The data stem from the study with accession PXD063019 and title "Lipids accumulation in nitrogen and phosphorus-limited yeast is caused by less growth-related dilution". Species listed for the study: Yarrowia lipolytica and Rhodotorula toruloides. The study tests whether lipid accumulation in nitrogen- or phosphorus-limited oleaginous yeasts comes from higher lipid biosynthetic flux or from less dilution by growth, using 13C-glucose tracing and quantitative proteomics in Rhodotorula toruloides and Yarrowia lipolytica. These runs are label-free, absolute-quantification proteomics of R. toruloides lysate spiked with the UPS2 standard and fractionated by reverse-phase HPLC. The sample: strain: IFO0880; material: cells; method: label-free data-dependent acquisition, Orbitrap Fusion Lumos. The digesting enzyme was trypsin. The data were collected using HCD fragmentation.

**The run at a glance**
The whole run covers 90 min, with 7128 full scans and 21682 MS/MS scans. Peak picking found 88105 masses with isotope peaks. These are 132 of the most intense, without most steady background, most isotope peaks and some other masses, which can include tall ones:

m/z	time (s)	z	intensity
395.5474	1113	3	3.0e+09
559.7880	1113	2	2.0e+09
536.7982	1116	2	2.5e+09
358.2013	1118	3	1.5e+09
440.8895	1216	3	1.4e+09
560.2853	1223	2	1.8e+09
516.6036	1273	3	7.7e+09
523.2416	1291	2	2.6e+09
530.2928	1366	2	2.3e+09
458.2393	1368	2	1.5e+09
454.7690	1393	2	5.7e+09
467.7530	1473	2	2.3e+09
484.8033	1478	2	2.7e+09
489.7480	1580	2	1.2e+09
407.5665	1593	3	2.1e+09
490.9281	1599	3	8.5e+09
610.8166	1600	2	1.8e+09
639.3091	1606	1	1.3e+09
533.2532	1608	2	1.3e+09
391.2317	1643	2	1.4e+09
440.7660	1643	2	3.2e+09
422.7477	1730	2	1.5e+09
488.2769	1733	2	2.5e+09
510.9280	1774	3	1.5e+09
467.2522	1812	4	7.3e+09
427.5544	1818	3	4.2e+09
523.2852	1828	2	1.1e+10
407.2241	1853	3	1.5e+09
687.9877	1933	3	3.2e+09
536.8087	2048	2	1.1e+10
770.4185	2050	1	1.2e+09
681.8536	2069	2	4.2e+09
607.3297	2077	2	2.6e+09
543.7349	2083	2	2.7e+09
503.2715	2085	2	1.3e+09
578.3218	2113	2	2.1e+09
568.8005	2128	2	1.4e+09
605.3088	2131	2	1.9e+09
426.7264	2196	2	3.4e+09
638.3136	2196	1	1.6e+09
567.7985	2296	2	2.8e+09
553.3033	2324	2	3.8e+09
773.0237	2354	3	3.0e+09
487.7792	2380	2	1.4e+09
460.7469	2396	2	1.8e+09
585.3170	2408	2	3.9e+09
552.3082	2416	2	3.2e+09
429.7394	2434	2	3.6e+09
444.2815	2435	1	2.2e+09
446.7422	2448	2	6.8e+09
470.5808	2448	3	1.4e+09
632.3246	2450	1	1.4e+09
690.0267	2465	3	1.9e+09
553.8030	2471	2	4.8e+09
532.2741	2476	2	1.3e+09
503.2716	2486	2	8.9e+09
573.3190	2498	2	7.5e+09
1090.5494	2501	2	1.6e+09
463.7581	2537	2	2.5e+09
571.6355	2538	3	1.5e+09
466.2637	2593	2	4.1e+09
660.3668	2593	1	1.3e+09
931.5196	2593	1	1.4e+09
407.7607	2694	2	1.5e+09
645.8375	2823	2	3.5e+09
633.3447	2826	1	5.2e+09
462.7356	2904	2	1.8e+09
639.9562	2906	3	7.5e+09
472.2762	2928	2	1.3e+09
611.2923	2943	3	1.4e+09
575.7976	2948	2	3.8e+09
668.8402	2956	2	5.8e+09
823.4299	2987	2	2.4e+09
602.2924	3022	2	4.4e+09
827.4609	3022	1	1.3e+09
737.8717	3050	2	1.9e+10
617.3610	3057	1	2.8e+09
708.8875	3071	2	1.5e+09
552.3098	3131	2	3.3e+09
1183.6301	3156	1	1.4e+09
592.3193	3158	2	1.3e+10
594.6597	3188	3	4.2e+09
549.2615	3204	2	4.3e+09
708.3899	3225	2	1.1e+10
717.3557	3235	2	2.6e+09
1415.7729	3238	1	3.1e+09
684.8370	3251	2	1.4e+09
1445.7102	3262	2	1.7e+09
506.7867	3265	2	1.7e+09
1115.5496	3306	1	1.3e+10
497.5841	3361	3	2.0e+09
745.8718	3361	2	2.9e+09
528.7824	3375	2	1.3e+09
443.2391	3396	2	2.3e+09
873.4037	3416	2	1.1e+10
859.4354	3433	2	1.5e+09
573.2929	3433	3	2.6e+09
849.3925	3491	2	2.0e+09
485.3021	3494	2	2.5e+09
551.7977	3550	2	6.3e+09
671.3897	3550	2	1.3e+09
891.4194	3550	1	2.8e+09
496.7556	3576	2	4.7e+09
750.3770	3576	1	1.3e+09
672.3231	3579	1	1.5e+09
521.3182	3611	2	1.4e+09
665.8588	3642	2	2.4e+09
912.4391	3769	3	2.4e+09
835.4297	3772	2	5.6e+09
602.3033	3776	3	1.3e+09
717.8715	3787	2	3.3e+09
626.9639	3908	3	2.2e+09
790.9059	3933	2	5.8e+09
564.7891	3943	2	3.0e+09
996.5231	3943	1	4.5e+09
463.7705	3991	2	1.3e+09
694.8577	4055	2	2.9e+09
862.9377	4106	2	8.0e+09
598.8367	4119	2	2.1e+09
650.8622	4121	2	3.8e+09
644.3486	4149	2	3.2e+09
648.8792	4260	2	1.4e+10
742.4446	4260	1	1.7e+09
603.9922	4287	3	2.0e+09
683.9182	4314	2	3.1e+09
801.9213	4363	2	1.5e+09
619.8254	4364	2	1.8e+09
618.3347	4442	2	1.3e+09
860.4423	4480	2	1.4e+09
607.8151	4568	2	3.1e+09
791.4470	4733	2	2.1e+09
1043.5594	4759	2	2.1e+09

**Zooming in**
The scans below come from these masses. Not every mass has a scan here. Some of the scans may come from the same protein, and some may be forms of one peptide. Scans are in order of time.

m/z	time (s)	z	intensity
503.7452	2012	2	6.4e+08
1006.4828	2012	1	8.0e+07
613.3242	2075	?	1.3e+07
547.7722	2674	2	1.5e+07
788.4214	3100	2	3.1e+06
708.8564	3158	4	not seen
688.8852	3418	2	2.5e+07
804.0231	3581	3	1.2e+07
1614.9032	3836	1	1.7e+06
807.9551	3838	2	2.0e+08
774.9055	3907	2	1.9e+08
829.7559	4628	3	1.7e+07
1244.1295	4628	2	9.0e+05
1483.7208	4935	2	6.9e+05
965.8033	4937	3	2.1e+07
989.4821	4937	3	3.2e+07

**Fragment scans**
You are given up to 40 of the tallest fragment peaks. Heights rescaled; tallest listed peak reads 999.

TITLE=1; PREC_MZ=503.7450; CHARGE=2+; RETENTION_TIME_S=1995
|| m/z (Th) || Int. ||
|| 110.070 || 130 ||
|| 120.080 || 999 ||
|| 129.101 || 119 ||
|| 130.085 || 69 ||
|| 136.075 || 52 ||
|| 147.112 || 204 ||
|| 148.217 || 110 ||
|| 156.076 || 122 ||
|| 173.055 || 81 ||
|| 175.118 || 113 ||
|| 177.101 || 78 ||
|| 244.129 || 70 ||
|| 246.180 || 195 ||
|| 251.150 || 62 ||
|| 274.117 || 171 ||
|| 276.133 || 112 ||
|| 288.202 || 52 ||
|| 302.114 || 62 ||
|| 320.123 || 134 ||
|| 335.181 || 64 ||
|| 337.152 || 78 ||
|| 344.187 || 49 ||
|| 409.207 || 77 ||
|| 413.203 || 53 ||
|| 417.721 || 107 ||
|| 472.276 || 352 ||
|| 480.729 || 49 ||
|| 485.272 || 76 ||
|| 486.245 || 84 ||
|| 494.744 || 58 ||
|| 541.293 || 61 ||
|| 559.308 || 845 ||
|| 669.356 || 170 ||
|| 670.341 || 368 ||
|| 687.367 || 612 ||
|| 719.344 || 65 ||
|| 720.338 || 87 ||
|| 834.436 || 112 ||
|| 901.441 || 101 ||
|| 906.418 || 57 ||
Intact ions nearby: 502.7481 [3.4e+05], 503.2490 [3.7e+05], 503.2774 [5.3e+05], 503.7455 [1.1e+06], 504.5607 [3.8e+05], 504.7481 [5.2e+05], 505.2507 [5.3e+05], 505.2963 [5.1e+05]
Assigned peaks:
imm. F	120.080
y5	559.308
y6	687.367
y6-NH3	670.341
y4	472.276
y1	147.112
y2	246.180
y6-H2O	669.356
b3	320.123
y1-H2O	129.101
y7	834.436
int(FQ)	276.133
y7 2+	417.721
b2	173.055
y7-NH3 2+	409.207
y1-NH3	130.085
y6-H2O 2+	335.181
b3-H2O	302.114
y5-H2O	541.293
precursor-H2O 2+	494.744
int(SPEV)	413.203
y6 2+	344.187
First choice: DGFQSPEVK
Chance of being right: 99%
Source protein: ATP-citrate synthase (FGENESH: predicted gene_11.31, A0A0K3CJ29)

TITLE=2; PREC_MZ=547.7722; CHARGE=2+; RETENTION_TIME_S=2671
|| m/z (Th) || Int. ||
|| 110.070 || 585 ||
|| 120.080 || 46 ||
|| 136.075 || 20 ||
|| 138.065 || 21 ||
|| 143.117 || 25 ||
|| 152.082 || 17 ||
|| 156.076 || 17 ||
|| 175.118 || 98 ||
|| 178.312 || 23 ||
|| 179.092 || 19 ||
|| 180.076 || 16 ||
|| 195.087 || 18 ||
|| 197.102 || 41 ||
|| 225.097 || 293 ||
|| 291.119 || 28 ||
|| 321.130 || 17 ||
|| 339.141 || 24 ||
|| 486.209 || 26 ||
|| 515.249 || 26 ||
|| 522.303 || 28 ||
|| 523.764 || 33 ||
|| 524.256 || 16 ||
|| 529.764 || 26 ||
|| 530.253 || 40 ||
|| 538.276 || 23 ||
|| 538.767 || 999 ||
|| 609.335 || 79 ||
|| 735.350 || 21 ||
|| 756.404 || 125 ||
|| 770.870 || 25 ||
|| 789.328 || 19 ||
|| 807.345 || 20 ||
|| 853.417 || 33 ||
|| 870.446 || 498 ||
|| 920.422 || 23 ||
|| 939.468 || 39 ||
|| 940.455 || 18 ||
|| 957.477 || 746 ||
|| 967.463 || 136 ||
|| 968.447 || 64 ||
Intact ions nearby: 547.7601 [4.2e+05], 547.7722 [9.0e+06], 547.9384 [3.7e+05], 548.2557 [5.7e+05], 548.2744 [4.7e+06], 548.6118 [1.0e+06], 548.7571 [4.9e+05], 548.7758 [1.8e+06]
Assigned peaks:
precursor-H2O 2+	538.767
y8	957.477
imm. H	110.070
y7	870.446
b2	225.097
y6	756.404
y1	175.118
y5	609.335
imm. F	120.080
a2	197.102
y8-H2O	939.468
y7-NH3	853.417
y4	522.303
b4	486.209
b3	339.141
b8	920.422
b7	807.345
b7-H2O	789.328
y8-NH3	940.455
b3-H2O	321.130
First choice: HSNFSSFLR
Chance of being right: 99%
Source protein: BY PROTMAP: gi|472586274|gb|EMS23802.1| heat shock transcription factor [Rhodosporidium toruloides NP11] gi|647397640|emb|CDR40844.1| RHTO0S05e07866g1_1 [Rhodosporidium toruloides] (FGENESH: predicted gene_12.184, A0A0K3CMF8)

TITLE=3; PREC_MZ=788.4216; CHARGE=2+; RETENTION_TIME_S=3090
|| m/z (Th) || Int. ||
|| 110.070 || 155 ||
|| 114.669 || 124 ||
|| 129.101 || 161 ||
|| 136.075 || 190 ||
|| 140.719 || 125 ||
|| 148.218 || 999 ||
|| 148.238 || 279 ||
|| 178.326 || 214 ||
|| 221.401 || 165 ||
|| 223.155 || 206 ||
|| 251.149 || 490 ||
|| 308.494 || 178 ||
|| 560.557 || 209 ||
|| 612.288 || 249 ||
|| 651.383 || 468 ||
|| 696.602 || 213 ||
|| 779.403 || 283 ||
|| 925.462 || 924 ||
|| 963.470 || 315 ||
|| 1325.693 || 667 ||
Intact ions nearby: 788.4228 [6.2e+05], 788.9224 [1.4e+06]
Assigned peaks:
y9	925.462
y13	1325.693
b2	251.149
b6	651.383
precursor-H2O 2+	779.403
a2	223.155
y1-H2O	129.101
imm. H	110.070
First choice: HLSSLLPSPDSPTPK
Chance of being right: 60%
Source protein: BY PROTMAP: gi|647394255|emb|CDR35483.1| RHTO0S01e00254g1_1 [Rhodosporidium toruloides] (FGENESH: predicted gene_10.335, A0A0K3CLQ3), if the peptide is right

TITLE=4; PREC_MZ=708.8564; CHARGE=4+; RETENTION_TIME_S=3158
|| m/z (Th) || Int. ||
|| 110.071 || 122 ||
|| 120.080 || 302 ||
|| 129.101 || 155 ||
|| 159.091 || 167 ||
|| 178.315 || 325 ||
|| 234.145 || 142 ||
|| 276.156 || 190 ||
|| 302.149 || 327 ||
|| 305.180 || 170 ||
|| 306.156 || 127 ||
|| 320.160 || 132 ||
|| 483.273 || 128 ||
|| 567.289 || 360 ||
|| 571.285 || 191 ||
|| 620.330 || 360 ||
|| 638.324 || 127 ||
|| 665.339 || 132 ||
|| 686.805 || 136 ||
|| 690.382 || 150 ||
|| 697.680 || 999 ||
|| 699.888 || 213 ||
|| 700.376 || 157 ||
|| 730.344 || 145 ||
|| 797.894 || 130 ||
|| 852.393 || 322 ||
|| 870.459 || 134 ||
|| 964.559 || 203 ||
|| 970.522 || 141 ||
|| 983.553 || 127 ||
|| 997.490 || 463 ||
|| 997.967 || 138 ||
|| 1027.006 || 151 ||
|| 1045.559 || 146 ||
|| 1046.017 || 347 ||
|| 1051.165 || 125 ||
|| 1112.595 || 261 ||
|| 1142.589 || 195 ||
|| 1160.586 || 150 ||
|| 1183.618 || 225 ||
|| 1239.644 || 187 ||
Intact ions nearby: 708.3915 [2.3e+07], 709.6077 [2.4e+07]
Assigned peaks:
y22 3+	697.680
y21 2+	997.490
y5	567.289
y13 2+	620.330
y22 2+	1046.017
y12	1142.589
y13	1239.644
imm. W	159.091
y1-H2O	129.101
b21 2+	1027.006
y11	1045.559
y21 3+	665.339
int(AHP)	306.156
y6	638.324
imm. H	110.071
First choice: LSWGALNPPTSSSSAHPPPPAAAAPAHDK
Chance of being right: 90%
Source protein: BY PROTMAP: gi|472586274|gb|EMS23802.1| heat shock transcription factor [Rhodosporidium toruloides NP11] gi|647397640|emb|CDR40844.1| RHTO0S05e07866g1_1 [Rhodosporidium toruloides] (FGENESH: predicted gene_12.184, A0A0K3CMF8)
Likely also present: RLDADVISIEASK, charge 2, m/z 708.89; its peaks: y2 234.145, y3 305.180, b5 571.285, b9 983.553, b10 1112.595

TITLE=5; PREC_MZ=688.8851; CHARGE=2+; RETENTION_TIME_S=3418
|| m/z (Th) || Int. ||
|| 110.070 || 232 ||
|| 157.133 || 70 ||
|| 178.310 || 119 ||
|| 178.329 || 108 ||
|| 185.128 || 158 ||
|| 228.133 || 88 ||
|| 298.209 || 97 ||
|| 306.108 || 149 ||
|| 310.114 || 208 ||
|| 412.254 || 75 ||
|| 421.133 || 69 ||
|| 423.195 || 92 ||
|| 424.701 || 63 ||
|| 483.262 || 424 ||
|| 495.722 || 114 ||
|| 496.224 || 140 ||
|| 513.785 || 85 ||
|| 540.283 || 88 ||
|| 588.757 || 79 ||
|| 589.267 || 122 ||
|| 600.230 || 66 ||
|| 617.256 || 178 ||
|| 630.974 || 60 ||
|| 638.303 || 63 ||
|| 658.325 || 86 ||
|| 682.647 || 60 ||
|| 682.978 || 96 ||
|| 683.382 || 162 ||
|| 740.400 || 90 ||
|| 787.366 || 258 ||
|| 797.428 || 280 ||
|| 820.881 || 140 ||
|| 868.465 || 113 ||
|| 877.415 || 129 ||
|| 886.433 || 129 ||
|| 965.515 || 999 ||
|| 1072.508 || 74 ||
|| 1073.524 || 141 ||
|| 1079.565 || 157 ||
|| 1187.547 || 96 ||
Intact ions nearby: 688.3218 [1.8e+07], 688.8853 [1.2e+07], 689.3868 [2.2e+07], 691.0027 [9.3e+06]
Assigned peaks:
y11	965.515
y11 2+	483.262
y9	797.428
y7	683.382
b2	185.128
y12	1079.565
y10	868.465
b3	298.209
y8	740.400
y12 2+	540.283
int(LN)	228.133
b4	412.254
a2	157.133
First choice: ALLNPAGGPPSLGGR
Chance of being right: 99%
Source protein: BY PROTMAP: gi|472586274|gb|EMS23802.1| heat shock transcription factor [Rhodosporidium toruloides NP11] gi|647397640|emb|CDR40844.1| RHTO0S05e07866g1_1 [Rhodosporidium toruloides] (FGENESH: predicted gene_12.184, A0A0K3CMF8)

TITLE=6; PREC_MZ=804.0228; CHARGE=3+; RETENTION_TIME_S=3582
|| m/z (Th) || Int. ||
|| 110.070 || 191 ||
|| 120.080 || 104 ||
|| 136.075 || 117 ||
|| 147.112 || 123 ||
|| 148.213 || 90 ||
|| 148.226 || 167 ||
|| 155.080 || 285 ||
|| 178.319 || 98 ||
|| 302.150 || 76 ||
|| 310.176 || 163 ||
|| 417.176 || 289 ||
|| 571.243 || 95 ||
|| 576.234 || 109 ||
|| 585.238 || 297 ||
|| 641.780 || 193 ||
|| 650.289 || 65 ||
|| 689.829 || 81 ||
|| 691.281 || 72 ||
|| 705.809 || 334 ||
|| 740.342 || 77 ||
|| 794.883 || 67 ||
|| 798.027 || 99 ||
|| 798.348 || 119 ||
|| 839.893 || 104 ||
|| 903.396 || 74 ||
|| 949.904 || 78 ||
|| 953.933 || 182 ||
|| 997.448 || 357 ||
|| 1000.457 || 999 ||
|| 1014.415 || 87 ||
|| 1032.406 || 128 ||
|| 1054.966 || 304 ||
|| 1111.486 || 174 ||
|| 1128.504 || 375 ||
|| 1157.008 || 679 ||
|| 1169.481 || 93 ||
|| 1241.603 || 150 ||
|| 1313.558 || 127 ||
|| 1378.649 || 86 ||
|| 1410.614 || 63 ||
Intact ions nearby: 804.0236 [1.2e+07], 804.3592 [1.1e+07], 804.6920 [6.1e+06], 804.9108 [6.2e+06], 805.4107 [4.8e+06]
Assigned peaks:
y9	1000.457
y21 2+	1157.008
y10	1128.504
y18 2+	997.448
b13 2+	705.809
y19 2+	1054.966
b11 2+	585.238
b4	417.176
b2	155.080
b12 2+	641.780
imm. H	110.070
y17 2+	953.933
y10-NH3	1111.486
y2	310.176
y11	1241.603
b10	1032.406
y1	147.112
precursor-NH3 3+	798.348
imm. Y	136.075
b11-H2O 2+	576.234
imm. F	120.080
y16 2+	839.893
precursor-H2O 3+	798.027
b11	1169.481
b10-H2O	1014.415
y12	1378.649
y12 2+	689.829
b18 2+	949.904
y7	740.342
b3	302.150
y8	903.396
b13	1410.614
First choice: PGFDSC[+125.0477]AGATHLQPYNGGMAYK
Chance of being right: 99%
Source protein: BY PROTMAP: gi|647394255|emb|CDR35483.1| RHTO0S01e00254g1_1 [Rhodosporidium toruloides] (FGENESH: predicted gene_10.335, A0A0K3CLQ3)

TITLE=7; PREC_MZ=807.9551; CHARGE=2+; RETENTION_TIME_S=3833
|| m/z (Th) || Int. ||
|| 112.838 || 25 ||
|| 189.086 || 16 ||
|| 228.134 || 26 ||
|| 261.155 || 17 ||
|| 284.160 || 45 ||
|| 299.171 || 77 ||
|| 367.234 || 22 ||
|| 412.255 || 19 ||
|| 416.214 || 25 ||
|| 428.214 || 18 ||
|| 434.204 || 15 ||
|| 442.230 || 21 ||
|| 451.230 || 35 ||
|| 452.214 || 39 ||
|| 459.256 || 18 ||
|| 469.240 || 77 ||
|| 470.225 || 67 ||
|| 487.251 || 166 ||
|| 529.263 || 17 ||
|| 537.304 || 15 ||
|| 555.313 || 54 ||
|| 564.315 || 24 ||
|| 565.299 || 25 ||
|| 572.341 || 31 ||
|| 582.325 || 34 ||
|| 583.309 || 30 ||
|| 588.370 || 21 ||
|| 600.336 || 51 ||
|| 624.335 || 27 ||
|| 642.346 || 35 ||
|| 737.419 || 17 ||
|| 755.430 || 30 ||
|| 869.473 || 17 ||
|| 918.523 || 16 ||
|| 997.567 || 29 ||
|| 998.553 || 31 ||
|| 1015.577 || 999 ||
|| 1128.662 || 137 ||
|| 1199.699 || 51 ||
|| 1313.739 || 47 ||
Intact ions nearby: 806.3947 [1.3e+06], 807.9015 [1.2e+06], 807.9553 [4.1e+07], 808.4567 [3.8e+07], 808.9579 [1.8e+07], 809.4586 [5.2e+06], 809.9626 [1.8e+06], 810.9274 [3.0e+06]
Assigned peaks:
y9	1015.577
b5	487.251
y10	1128.662
int(LNA)	299.171
b5-H2O	469.240
b5-NH3	470.225
y11	1199.699
b6	600.336
y12	1313.739
b3-H2O	284.160
int(PTTQTL)	642.346
b6-H2O	582.325
y9-NH3	998.553
a6	572.341
y14-H2O 2+	755.430
b6-NH3	583.309
y9-H2O	997.567
int(LN)	228.134
b4	416.214
y5	588.370
int(LNAI)	412.255
a5	459.256
int(PTTQ)	428.214
y2	261.155
int(PTTQT)	529.263
b2	189.086
y8	918.523
First choice: STLNAIPTTQTLLNK
Chance of being right: 99%
Source protein: BY PROTMAP: gi|472584771|gb|EMS22346.1| protein transport protein SEC24 [Rhodosporidium toruloides NP11] gi|647401094|emb|CDR47063.1| RHTO0S13e05512g1_1 [Rhodosporidium toruloides] (FGENESH: predicted gene_18.115, A0A0K3CRF7)

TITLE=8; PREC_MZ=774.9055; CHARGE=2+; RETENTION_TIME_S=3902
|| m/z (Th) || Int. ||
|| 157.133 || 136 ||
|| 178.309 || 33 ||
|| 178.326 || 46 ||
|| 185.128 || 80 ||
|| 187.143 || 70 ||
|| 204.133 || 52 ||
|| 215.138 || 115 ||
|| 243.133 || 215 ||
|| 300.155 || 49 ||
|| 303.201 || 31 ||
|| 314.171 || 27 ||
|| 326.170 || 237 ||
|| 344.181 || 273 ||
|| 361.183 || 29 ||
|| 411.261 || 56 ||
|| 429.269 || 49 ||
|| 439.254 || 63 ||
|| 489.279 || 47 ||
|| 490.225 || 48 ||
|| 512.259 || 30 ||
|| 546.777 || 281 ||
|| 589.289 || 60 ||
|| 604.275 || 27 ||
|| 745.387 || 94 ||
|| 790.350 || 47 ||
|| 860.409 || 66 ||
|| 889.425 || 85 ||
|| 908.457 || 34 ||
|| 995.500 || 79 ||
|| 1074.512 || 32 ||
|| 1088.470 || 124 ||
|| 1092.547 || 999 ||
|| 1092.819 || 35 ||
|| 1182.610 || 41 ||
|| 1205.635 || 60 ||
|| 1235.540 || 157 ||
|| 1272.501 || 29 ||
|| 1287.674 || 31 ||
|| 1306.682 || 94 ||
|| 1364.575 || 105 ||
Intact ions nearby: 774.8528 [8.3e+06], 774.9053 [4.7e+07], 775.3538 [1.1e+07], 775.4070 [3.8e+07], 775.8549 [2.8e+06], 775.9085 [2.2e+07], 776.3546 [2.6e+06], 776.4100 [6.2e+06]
Assigned peaks:
y9	1092.547
y9 2+	546.777
b3	344.181
b3-H2O	326.170
b2	243.133
a2	215.138
y6	745.387
y11	1306.682
y8	995.500
b4-H2O	439.254
y10	1205.635
y2	204.133
int(PSYQQW)	790.350
y4	489.279
y7	908.457
y3	303.201
int(PSYQQ)	604.275
First choice: LETLPSYQQWVGK
Chance of being right: 99%
Source protein: BY PROTMAP: gi|472584771|gb|EMS22346.1| protein transport protein SEC24 [Rhodosporidium toruloides NP11] gi|647401094|emb|CDR47063.1| RHTO0S13e05512g1_1 [Rhodosporidium toruloides] (FGENESH: predicted gene_18.115, A0A0K3CRF7)
Likely also present: AIEFC[+125.0477]DGVVEGER, charge 2, m/z 774.85; its peaks: b2 185.128, b3 314.171, y3 361.183, y4 490.225, y5 589.289, y8 860.409, y9 1088.470, y11 1364.575

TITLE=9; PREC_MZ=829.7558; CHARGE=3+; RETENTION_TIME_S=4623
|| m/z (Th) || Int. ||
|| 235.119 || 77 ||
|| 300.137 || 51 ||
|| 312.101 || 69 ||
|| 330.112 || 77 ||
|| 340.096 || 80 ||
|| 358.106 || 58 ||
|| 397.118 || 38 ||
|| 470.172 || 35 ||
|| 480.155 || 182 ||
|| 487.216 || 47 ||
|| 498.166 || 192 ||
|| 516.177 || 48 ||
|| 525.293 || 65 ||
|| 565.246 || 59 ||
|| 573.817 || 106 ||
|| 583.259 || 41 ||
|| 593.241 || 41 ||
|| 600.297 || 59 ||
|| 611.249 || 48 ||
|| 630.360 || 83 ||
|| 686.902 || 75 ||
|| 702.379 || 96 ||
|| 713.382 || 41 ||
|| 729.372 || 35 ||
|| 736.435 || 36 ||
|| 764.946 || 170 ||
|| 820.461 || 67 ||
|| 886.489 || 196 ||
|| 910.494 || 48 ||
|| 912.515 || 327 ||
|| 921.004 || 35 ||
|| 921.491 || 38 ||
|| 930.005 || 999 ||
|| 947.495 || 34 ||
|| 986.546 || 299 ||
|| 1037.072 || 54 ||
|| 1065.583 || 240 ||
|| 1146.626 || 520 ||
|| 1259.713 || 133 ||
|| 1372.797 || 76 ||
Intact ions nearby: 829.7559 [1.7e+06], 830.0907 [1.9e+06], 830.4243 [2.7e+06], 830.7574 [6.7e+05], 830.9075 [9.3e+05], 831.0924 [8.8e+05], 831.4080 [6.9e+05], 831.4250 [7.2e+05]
Assigned peaks:
y17 2+	930.005
y10	1146.626
y8	912.515
y18 2+	986.546
y20 2+	1065.583
y16 2+	886.489
b4-H2O	498.166
y14 2+	764.946
y11	1259.713
y10 2+	573.817
y6	702.379
y11 2+	630.360
b2-H2O	340.096
a2	330.112
int(PH)	235.119
y12	1372.797
y12 2+	686.902
y15-NH3 2+	820.461
y9 2+	525.293
b2	358.106
y19 2+	1037.072
b4	516.177
b5-H2O	611.249
y17-NH3 2+	921.491
b3-H2O	397.118
y13 2+	736.435
y17-H2O 2+	921.004
First choice: EC[+125.0477]GTISDQGVILPHPLPLTSER
Chance of being right: 99%
Source protein: BY PROTMAP: gi|472584771|gb|EMS22346.1| protein transport protein SEC24 [Rhodosporidium toruloides NP11] gi|647401094|emb|CDR47063.1| RHTO0S13e05512g1_1 [Rhodosporidium toruloides] (FGENESH: predicted gene_18.115, A0A0K3CRF7)

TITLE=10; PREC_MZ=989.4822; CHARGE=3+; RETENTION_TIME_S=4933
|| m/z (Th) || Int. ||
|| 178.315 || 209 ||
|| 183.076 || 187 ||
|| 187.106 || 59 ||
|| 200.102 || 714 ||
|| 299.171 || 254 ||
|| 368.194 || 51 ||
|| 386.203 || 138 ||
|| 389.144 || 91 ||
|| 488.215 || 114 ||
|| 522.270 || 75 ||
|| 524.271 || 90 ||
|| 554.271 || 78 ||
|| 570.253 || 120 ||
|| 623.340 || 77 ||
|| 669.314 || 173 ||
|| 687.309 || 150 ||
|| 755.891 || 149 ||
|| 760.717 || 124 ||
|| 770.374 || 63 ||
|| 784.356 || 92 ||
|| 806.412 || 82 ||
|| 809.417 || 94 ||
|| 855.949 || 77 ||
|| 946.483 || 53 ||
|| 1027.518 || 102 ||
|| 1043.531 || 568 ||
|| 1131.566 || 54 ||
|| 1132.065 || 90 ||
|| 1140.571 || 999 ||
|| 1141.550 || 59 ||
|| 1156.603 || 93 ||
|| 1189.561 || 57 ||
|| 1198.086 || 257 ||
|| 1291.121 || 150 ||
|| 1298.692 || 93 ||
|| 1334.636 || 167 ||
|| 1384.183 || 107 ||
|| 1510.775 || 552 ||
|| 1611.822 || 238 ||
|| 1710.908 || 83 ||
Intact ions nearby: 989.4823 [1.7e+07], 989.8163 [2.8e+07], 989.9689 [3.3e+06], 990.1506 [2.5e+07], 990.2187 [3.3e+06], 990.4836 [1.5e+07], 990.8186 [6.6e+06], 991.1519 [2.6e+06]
Assigned peaks:
y20 2+	1140.571
b2	200.102
y8	1043.531
y13	1510.775
y21 2+	1198.086
b3	299.171
y14	1611.822
b2-NH3	183.076
y23 2+	1334.636
y22 2+	1291.121
b6	687.309
y13 2+	755.891
b4	386.203
int(PETNQ)	570.253
int(VSWD)	488.215
y24 2+	1384.183
y18 2+	1027.518
y6	809.417
y11	1298.692
y9	1156.603
b7	784.356
int(SWD)	389.144
y20-NH3 2+	1132.065
y4	524.271
y15	1710.908
y14 2+	806.412
b5-H2O	554.271
y5	623.340
y15 2+	855.949
y8 2+	522.270
int(VS)	187.106
y21-NH3 2+	1189.561
y20-H2O 2+	1131.566
y7	946.483
b4-H2O	368.194
First choice: AQVSWDPETNQVTPDAALPHWVFTEK
Chance of being right: 99%
Source protein: ATP-citrate synthase (FGENESH: predicted gene_11.31, A0A0K3CJ29)

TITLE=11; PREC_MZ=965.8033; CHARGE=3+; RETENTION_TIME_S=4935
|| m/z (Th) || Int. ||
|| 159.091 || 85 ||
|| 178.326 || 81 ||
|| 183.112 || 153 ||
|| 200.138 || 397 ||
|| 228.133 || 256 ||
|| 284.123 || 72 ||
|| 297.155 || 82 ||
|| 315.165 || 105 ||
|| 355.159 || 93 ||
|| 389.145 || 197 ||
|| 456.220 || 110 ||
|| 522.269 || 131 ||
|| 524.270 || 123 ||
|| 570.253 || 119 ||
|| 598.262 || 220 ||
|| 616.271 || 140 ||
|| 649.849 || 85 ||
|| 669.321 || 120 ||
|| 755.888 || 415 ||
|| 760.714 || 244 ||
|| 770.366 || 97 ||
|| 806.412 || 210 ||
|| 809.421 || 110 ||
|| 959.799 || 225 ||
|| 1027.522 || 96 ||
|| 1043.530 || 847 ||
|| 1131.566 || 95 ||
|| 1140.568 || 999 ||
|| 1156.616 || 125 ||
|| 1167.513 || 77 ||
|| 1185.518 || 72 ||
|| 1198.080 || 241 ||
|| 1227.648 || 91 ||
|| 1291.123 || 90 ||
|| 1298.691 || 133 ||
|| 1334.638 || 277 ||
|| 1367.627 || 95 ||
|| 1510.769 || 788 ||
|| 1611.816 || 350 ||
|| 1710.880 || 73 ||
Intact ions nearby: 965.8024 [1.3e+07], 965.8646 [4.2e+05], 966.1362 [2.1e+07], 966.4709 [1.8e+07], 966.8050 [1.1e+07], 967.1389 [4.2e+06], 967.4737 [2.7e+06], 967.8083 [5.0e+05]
Against scan 10, the neutral mass is about 71.04 Da lighter. The two peak together, so the shorter may have broken off the longer in the ion source. Recurring here: scan 10's y14, y14 2+, y15, y18 2+, y20 2+, y21 2+, y22 2+ and y23 2+. Shifted by that mass: scan 10's b3 to 228.133 (b2 here), b4 to 315.165 (b3 here), b6 to 616.271 (b5 here).
Assigned peaks:
y20 2+	1140.568
y8	1043.530
y13	1510.769
y13 2+	755.888
a2	200.138
y14	1611.816
y23 2+	1334.638
b2	228.133
y21 2+	1198.080
precursor-H2O 3+	959.799
b5-H2O	598.262
y14 2+	806.412
int(SWD)	389.145
b5	616.271
y11	1298.691
y8 2+	522.269
y9	1156.616
y4	524.270
int(PETNQV)	669.321
int(PETNQ)	570.253
y6	809.421
b3	315.165
y18 2+	1027.522
b12-H2O	1367.627
y20-H2O 2+	1131.566
int(PDAA)	355.159
y10	1227.648
y22 2+	1291.123
imm. W	159.091
y11 2+	649.849
b3-H2O	297.155
b10-H2O	1167.513
y15	1710.880
int(PDA)	284.123
b10	1185.518
First choice: QVSWDPETNQVTPDAALPHWVFTEK
Chance of being right: 99%
Source protein: ATP-citrate synthase (FGENESH: predicted gene_11.31, A0A0K3CJ29)

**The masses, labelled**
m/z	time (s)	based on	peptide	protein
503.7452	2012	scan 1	DGFQSPEVK	ATP-citrate synthase (A0A0K3CJ29)
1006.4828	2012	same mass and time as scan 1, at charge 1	DGFQSPEVK	ATP-citrate synthase (A0A0K3CJ29)
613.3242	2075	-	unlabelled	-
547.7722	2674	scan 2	HSNFSSFLR	BY PROTMAP: gi|472586274|gb|EMS23802.1| heat shock transcription factor [Rhodosporidium toruloides NP11] gi|647397640|emb|CDR40844.1| RHTO0S05e07866g1_1 [Rhodosporidium toruloides] (A0A0K3CMF8)
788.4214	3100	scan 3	HLSSLLPSPDSPTPK (uncertain)	BY PROTMAP: gi|647394255|emb|CDR35483.1| RHTO0S01e00254g1_1 [Rhodosporidium toruloides] (A0A0K3CLQ3), if the peptide is right
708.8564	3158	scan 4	LSWGALNPPTSSSSAHPPPPAAAAPAHDK	BY PROTMAP: gi|472586274|gb|EMS23802.1| heat shock transcription factor [Rhodosporidium toruloides NP11] gi|647397640|emb|CDR40844.1| RHTO0S05e07866g1_1 [Rhodosporidium toruloides] (A0A0K3CMF8)
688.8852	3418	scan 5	ALLNPAGGPPSLGGR	BY PROTMAP: gi|472586274|gb|EMS23802.1| heat shock transcription factor [Rhodosporidium toruloides NP11] gi|647397640|emb|CDR40844.1| RHTO0S05e07866g1_1 [Rhodosporidium toruloides] (A0A0K3CMF8)
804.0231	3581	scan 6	PGFDSC[+125.0477]AGATHLQPYNGGMAYK	BY PROTMAP: gi|647394255|emb|CDR35483.1| RHTO0S01e00254g1_1 [Rhodosporidium toruloides] (A0A0K3CLQ3)
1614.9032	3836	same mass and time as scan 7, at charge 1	STLNAIPTTQTLLNK	BY PROTMAP: gi|472584771|gb|EMS22346.1| protein transport protein SEC24 [Rhodosporidium toruloides NP11] gi|647401094|emb|CDR47063.1| RHTO0S13e05512g1_1 [Rhodosporidium toruloides] (A0A0K3CRF7)
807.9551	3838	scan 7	STLNAIPTTQTLLNK	BY PROTMAP: gi|472584771|gb|EMS22346.1| protein transport protein SEC24 [Rhodosporidium toruloides NP11] gi|647401094|emb|CDR47063.1| RHTO0S13e05512g1_1 [Rhodosporidium toruloides] (A0A0K3CRF7)
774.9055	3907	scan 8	LETLPSYQQWVGK	BY PROTMAP: gi|472584771|gb|EMS22346.1| protein transport protein SEC24 [Rhodosporidium toruloides NP11] gi|647401094|emb|CDR47063.1| RHTO0S13e05512g1_1 [Rhodosporidium toruloides] (A0A0K3CRF7)
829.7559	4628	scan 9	EC[+125.0477]GTISDQGVILPHPLPLTSER	BY PROTMAP: gi|472584771|gb|EMS22346.1| protein transport protein SEC24 [Rhodosporidium toruloides NP11] gi|647401094|emb|CDR47063.1| RHTO0S13e05512g1_1 [Rhodosporidium toruloides] (A0A0K3CRF7)
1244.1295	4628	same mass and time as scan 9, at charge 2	EC[+125.0477]GTISDQGVILPHPLPLTSER	BY PROTMAP: gi|472584771|gb|EMS22346.1| protein transport protein SEC24 [Rhodosporidium toruloides NP11] gi|647401094|emb|CDR47063.1| RHTO0S13e05512g1_1 [Rhodosporidium toruloides] (A0A0K3CRF7)
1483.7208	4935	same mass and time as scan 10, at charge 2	AQVSWDPETNQVTPDAALPHWVFTEK	ATP-citrate synthase (A0A0K3CJ29)
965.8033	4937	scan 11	QVSWDPETNQVTPDAALPHWVFTEK	ATP-citrate synthase (A0A0K3CJ29)
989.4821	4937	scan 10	AQVSWDPETNQVTPDAALPHWVFTEK	ATP-citrate synthase (A0A0K3CJ29)

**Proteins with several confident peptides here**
- Scans 1, 10 and 11: 3 peptides of ATP-citrate synthase (FGENESH: predicted gene_11.31, A0A0K3CJ29). These scans cover residues 33-41 and 43-68 of its 1157 residues.
- Scans 2, 4 and 5: 3 peptides of BY PROTMAP: gi|472586274|gb|EMS23802.1| heat shock transcription factor [Rhodosporidium toruloides NP11] gi|647397640|emb|CDR40844.1| RHTO0S05e07866g1_1 [Rhodosporidium toruloides] (FGENESH: predicted gene_12.184, A0A0K3CMF8). These scans cover residues 152-160, 563-591 and 604-618 of its 638 residues.
- Scans 7, 8 and 9: 3 peptides of BY PROTMAP: gi|472584771|gb|EMS22346.1| protein transport protein SEC24 [Rhodosporidium toruloides NP11] gi|647401094|emb|CDR47063.1| RHTO0S13e05512g1_1 [Rhodosporidium toruloides] (FGENESH: predicted gene_18.115, A0A0K3CRF7). These scans cover residues 335-349, 910-931 and 1032-1044 of its 1054 residues.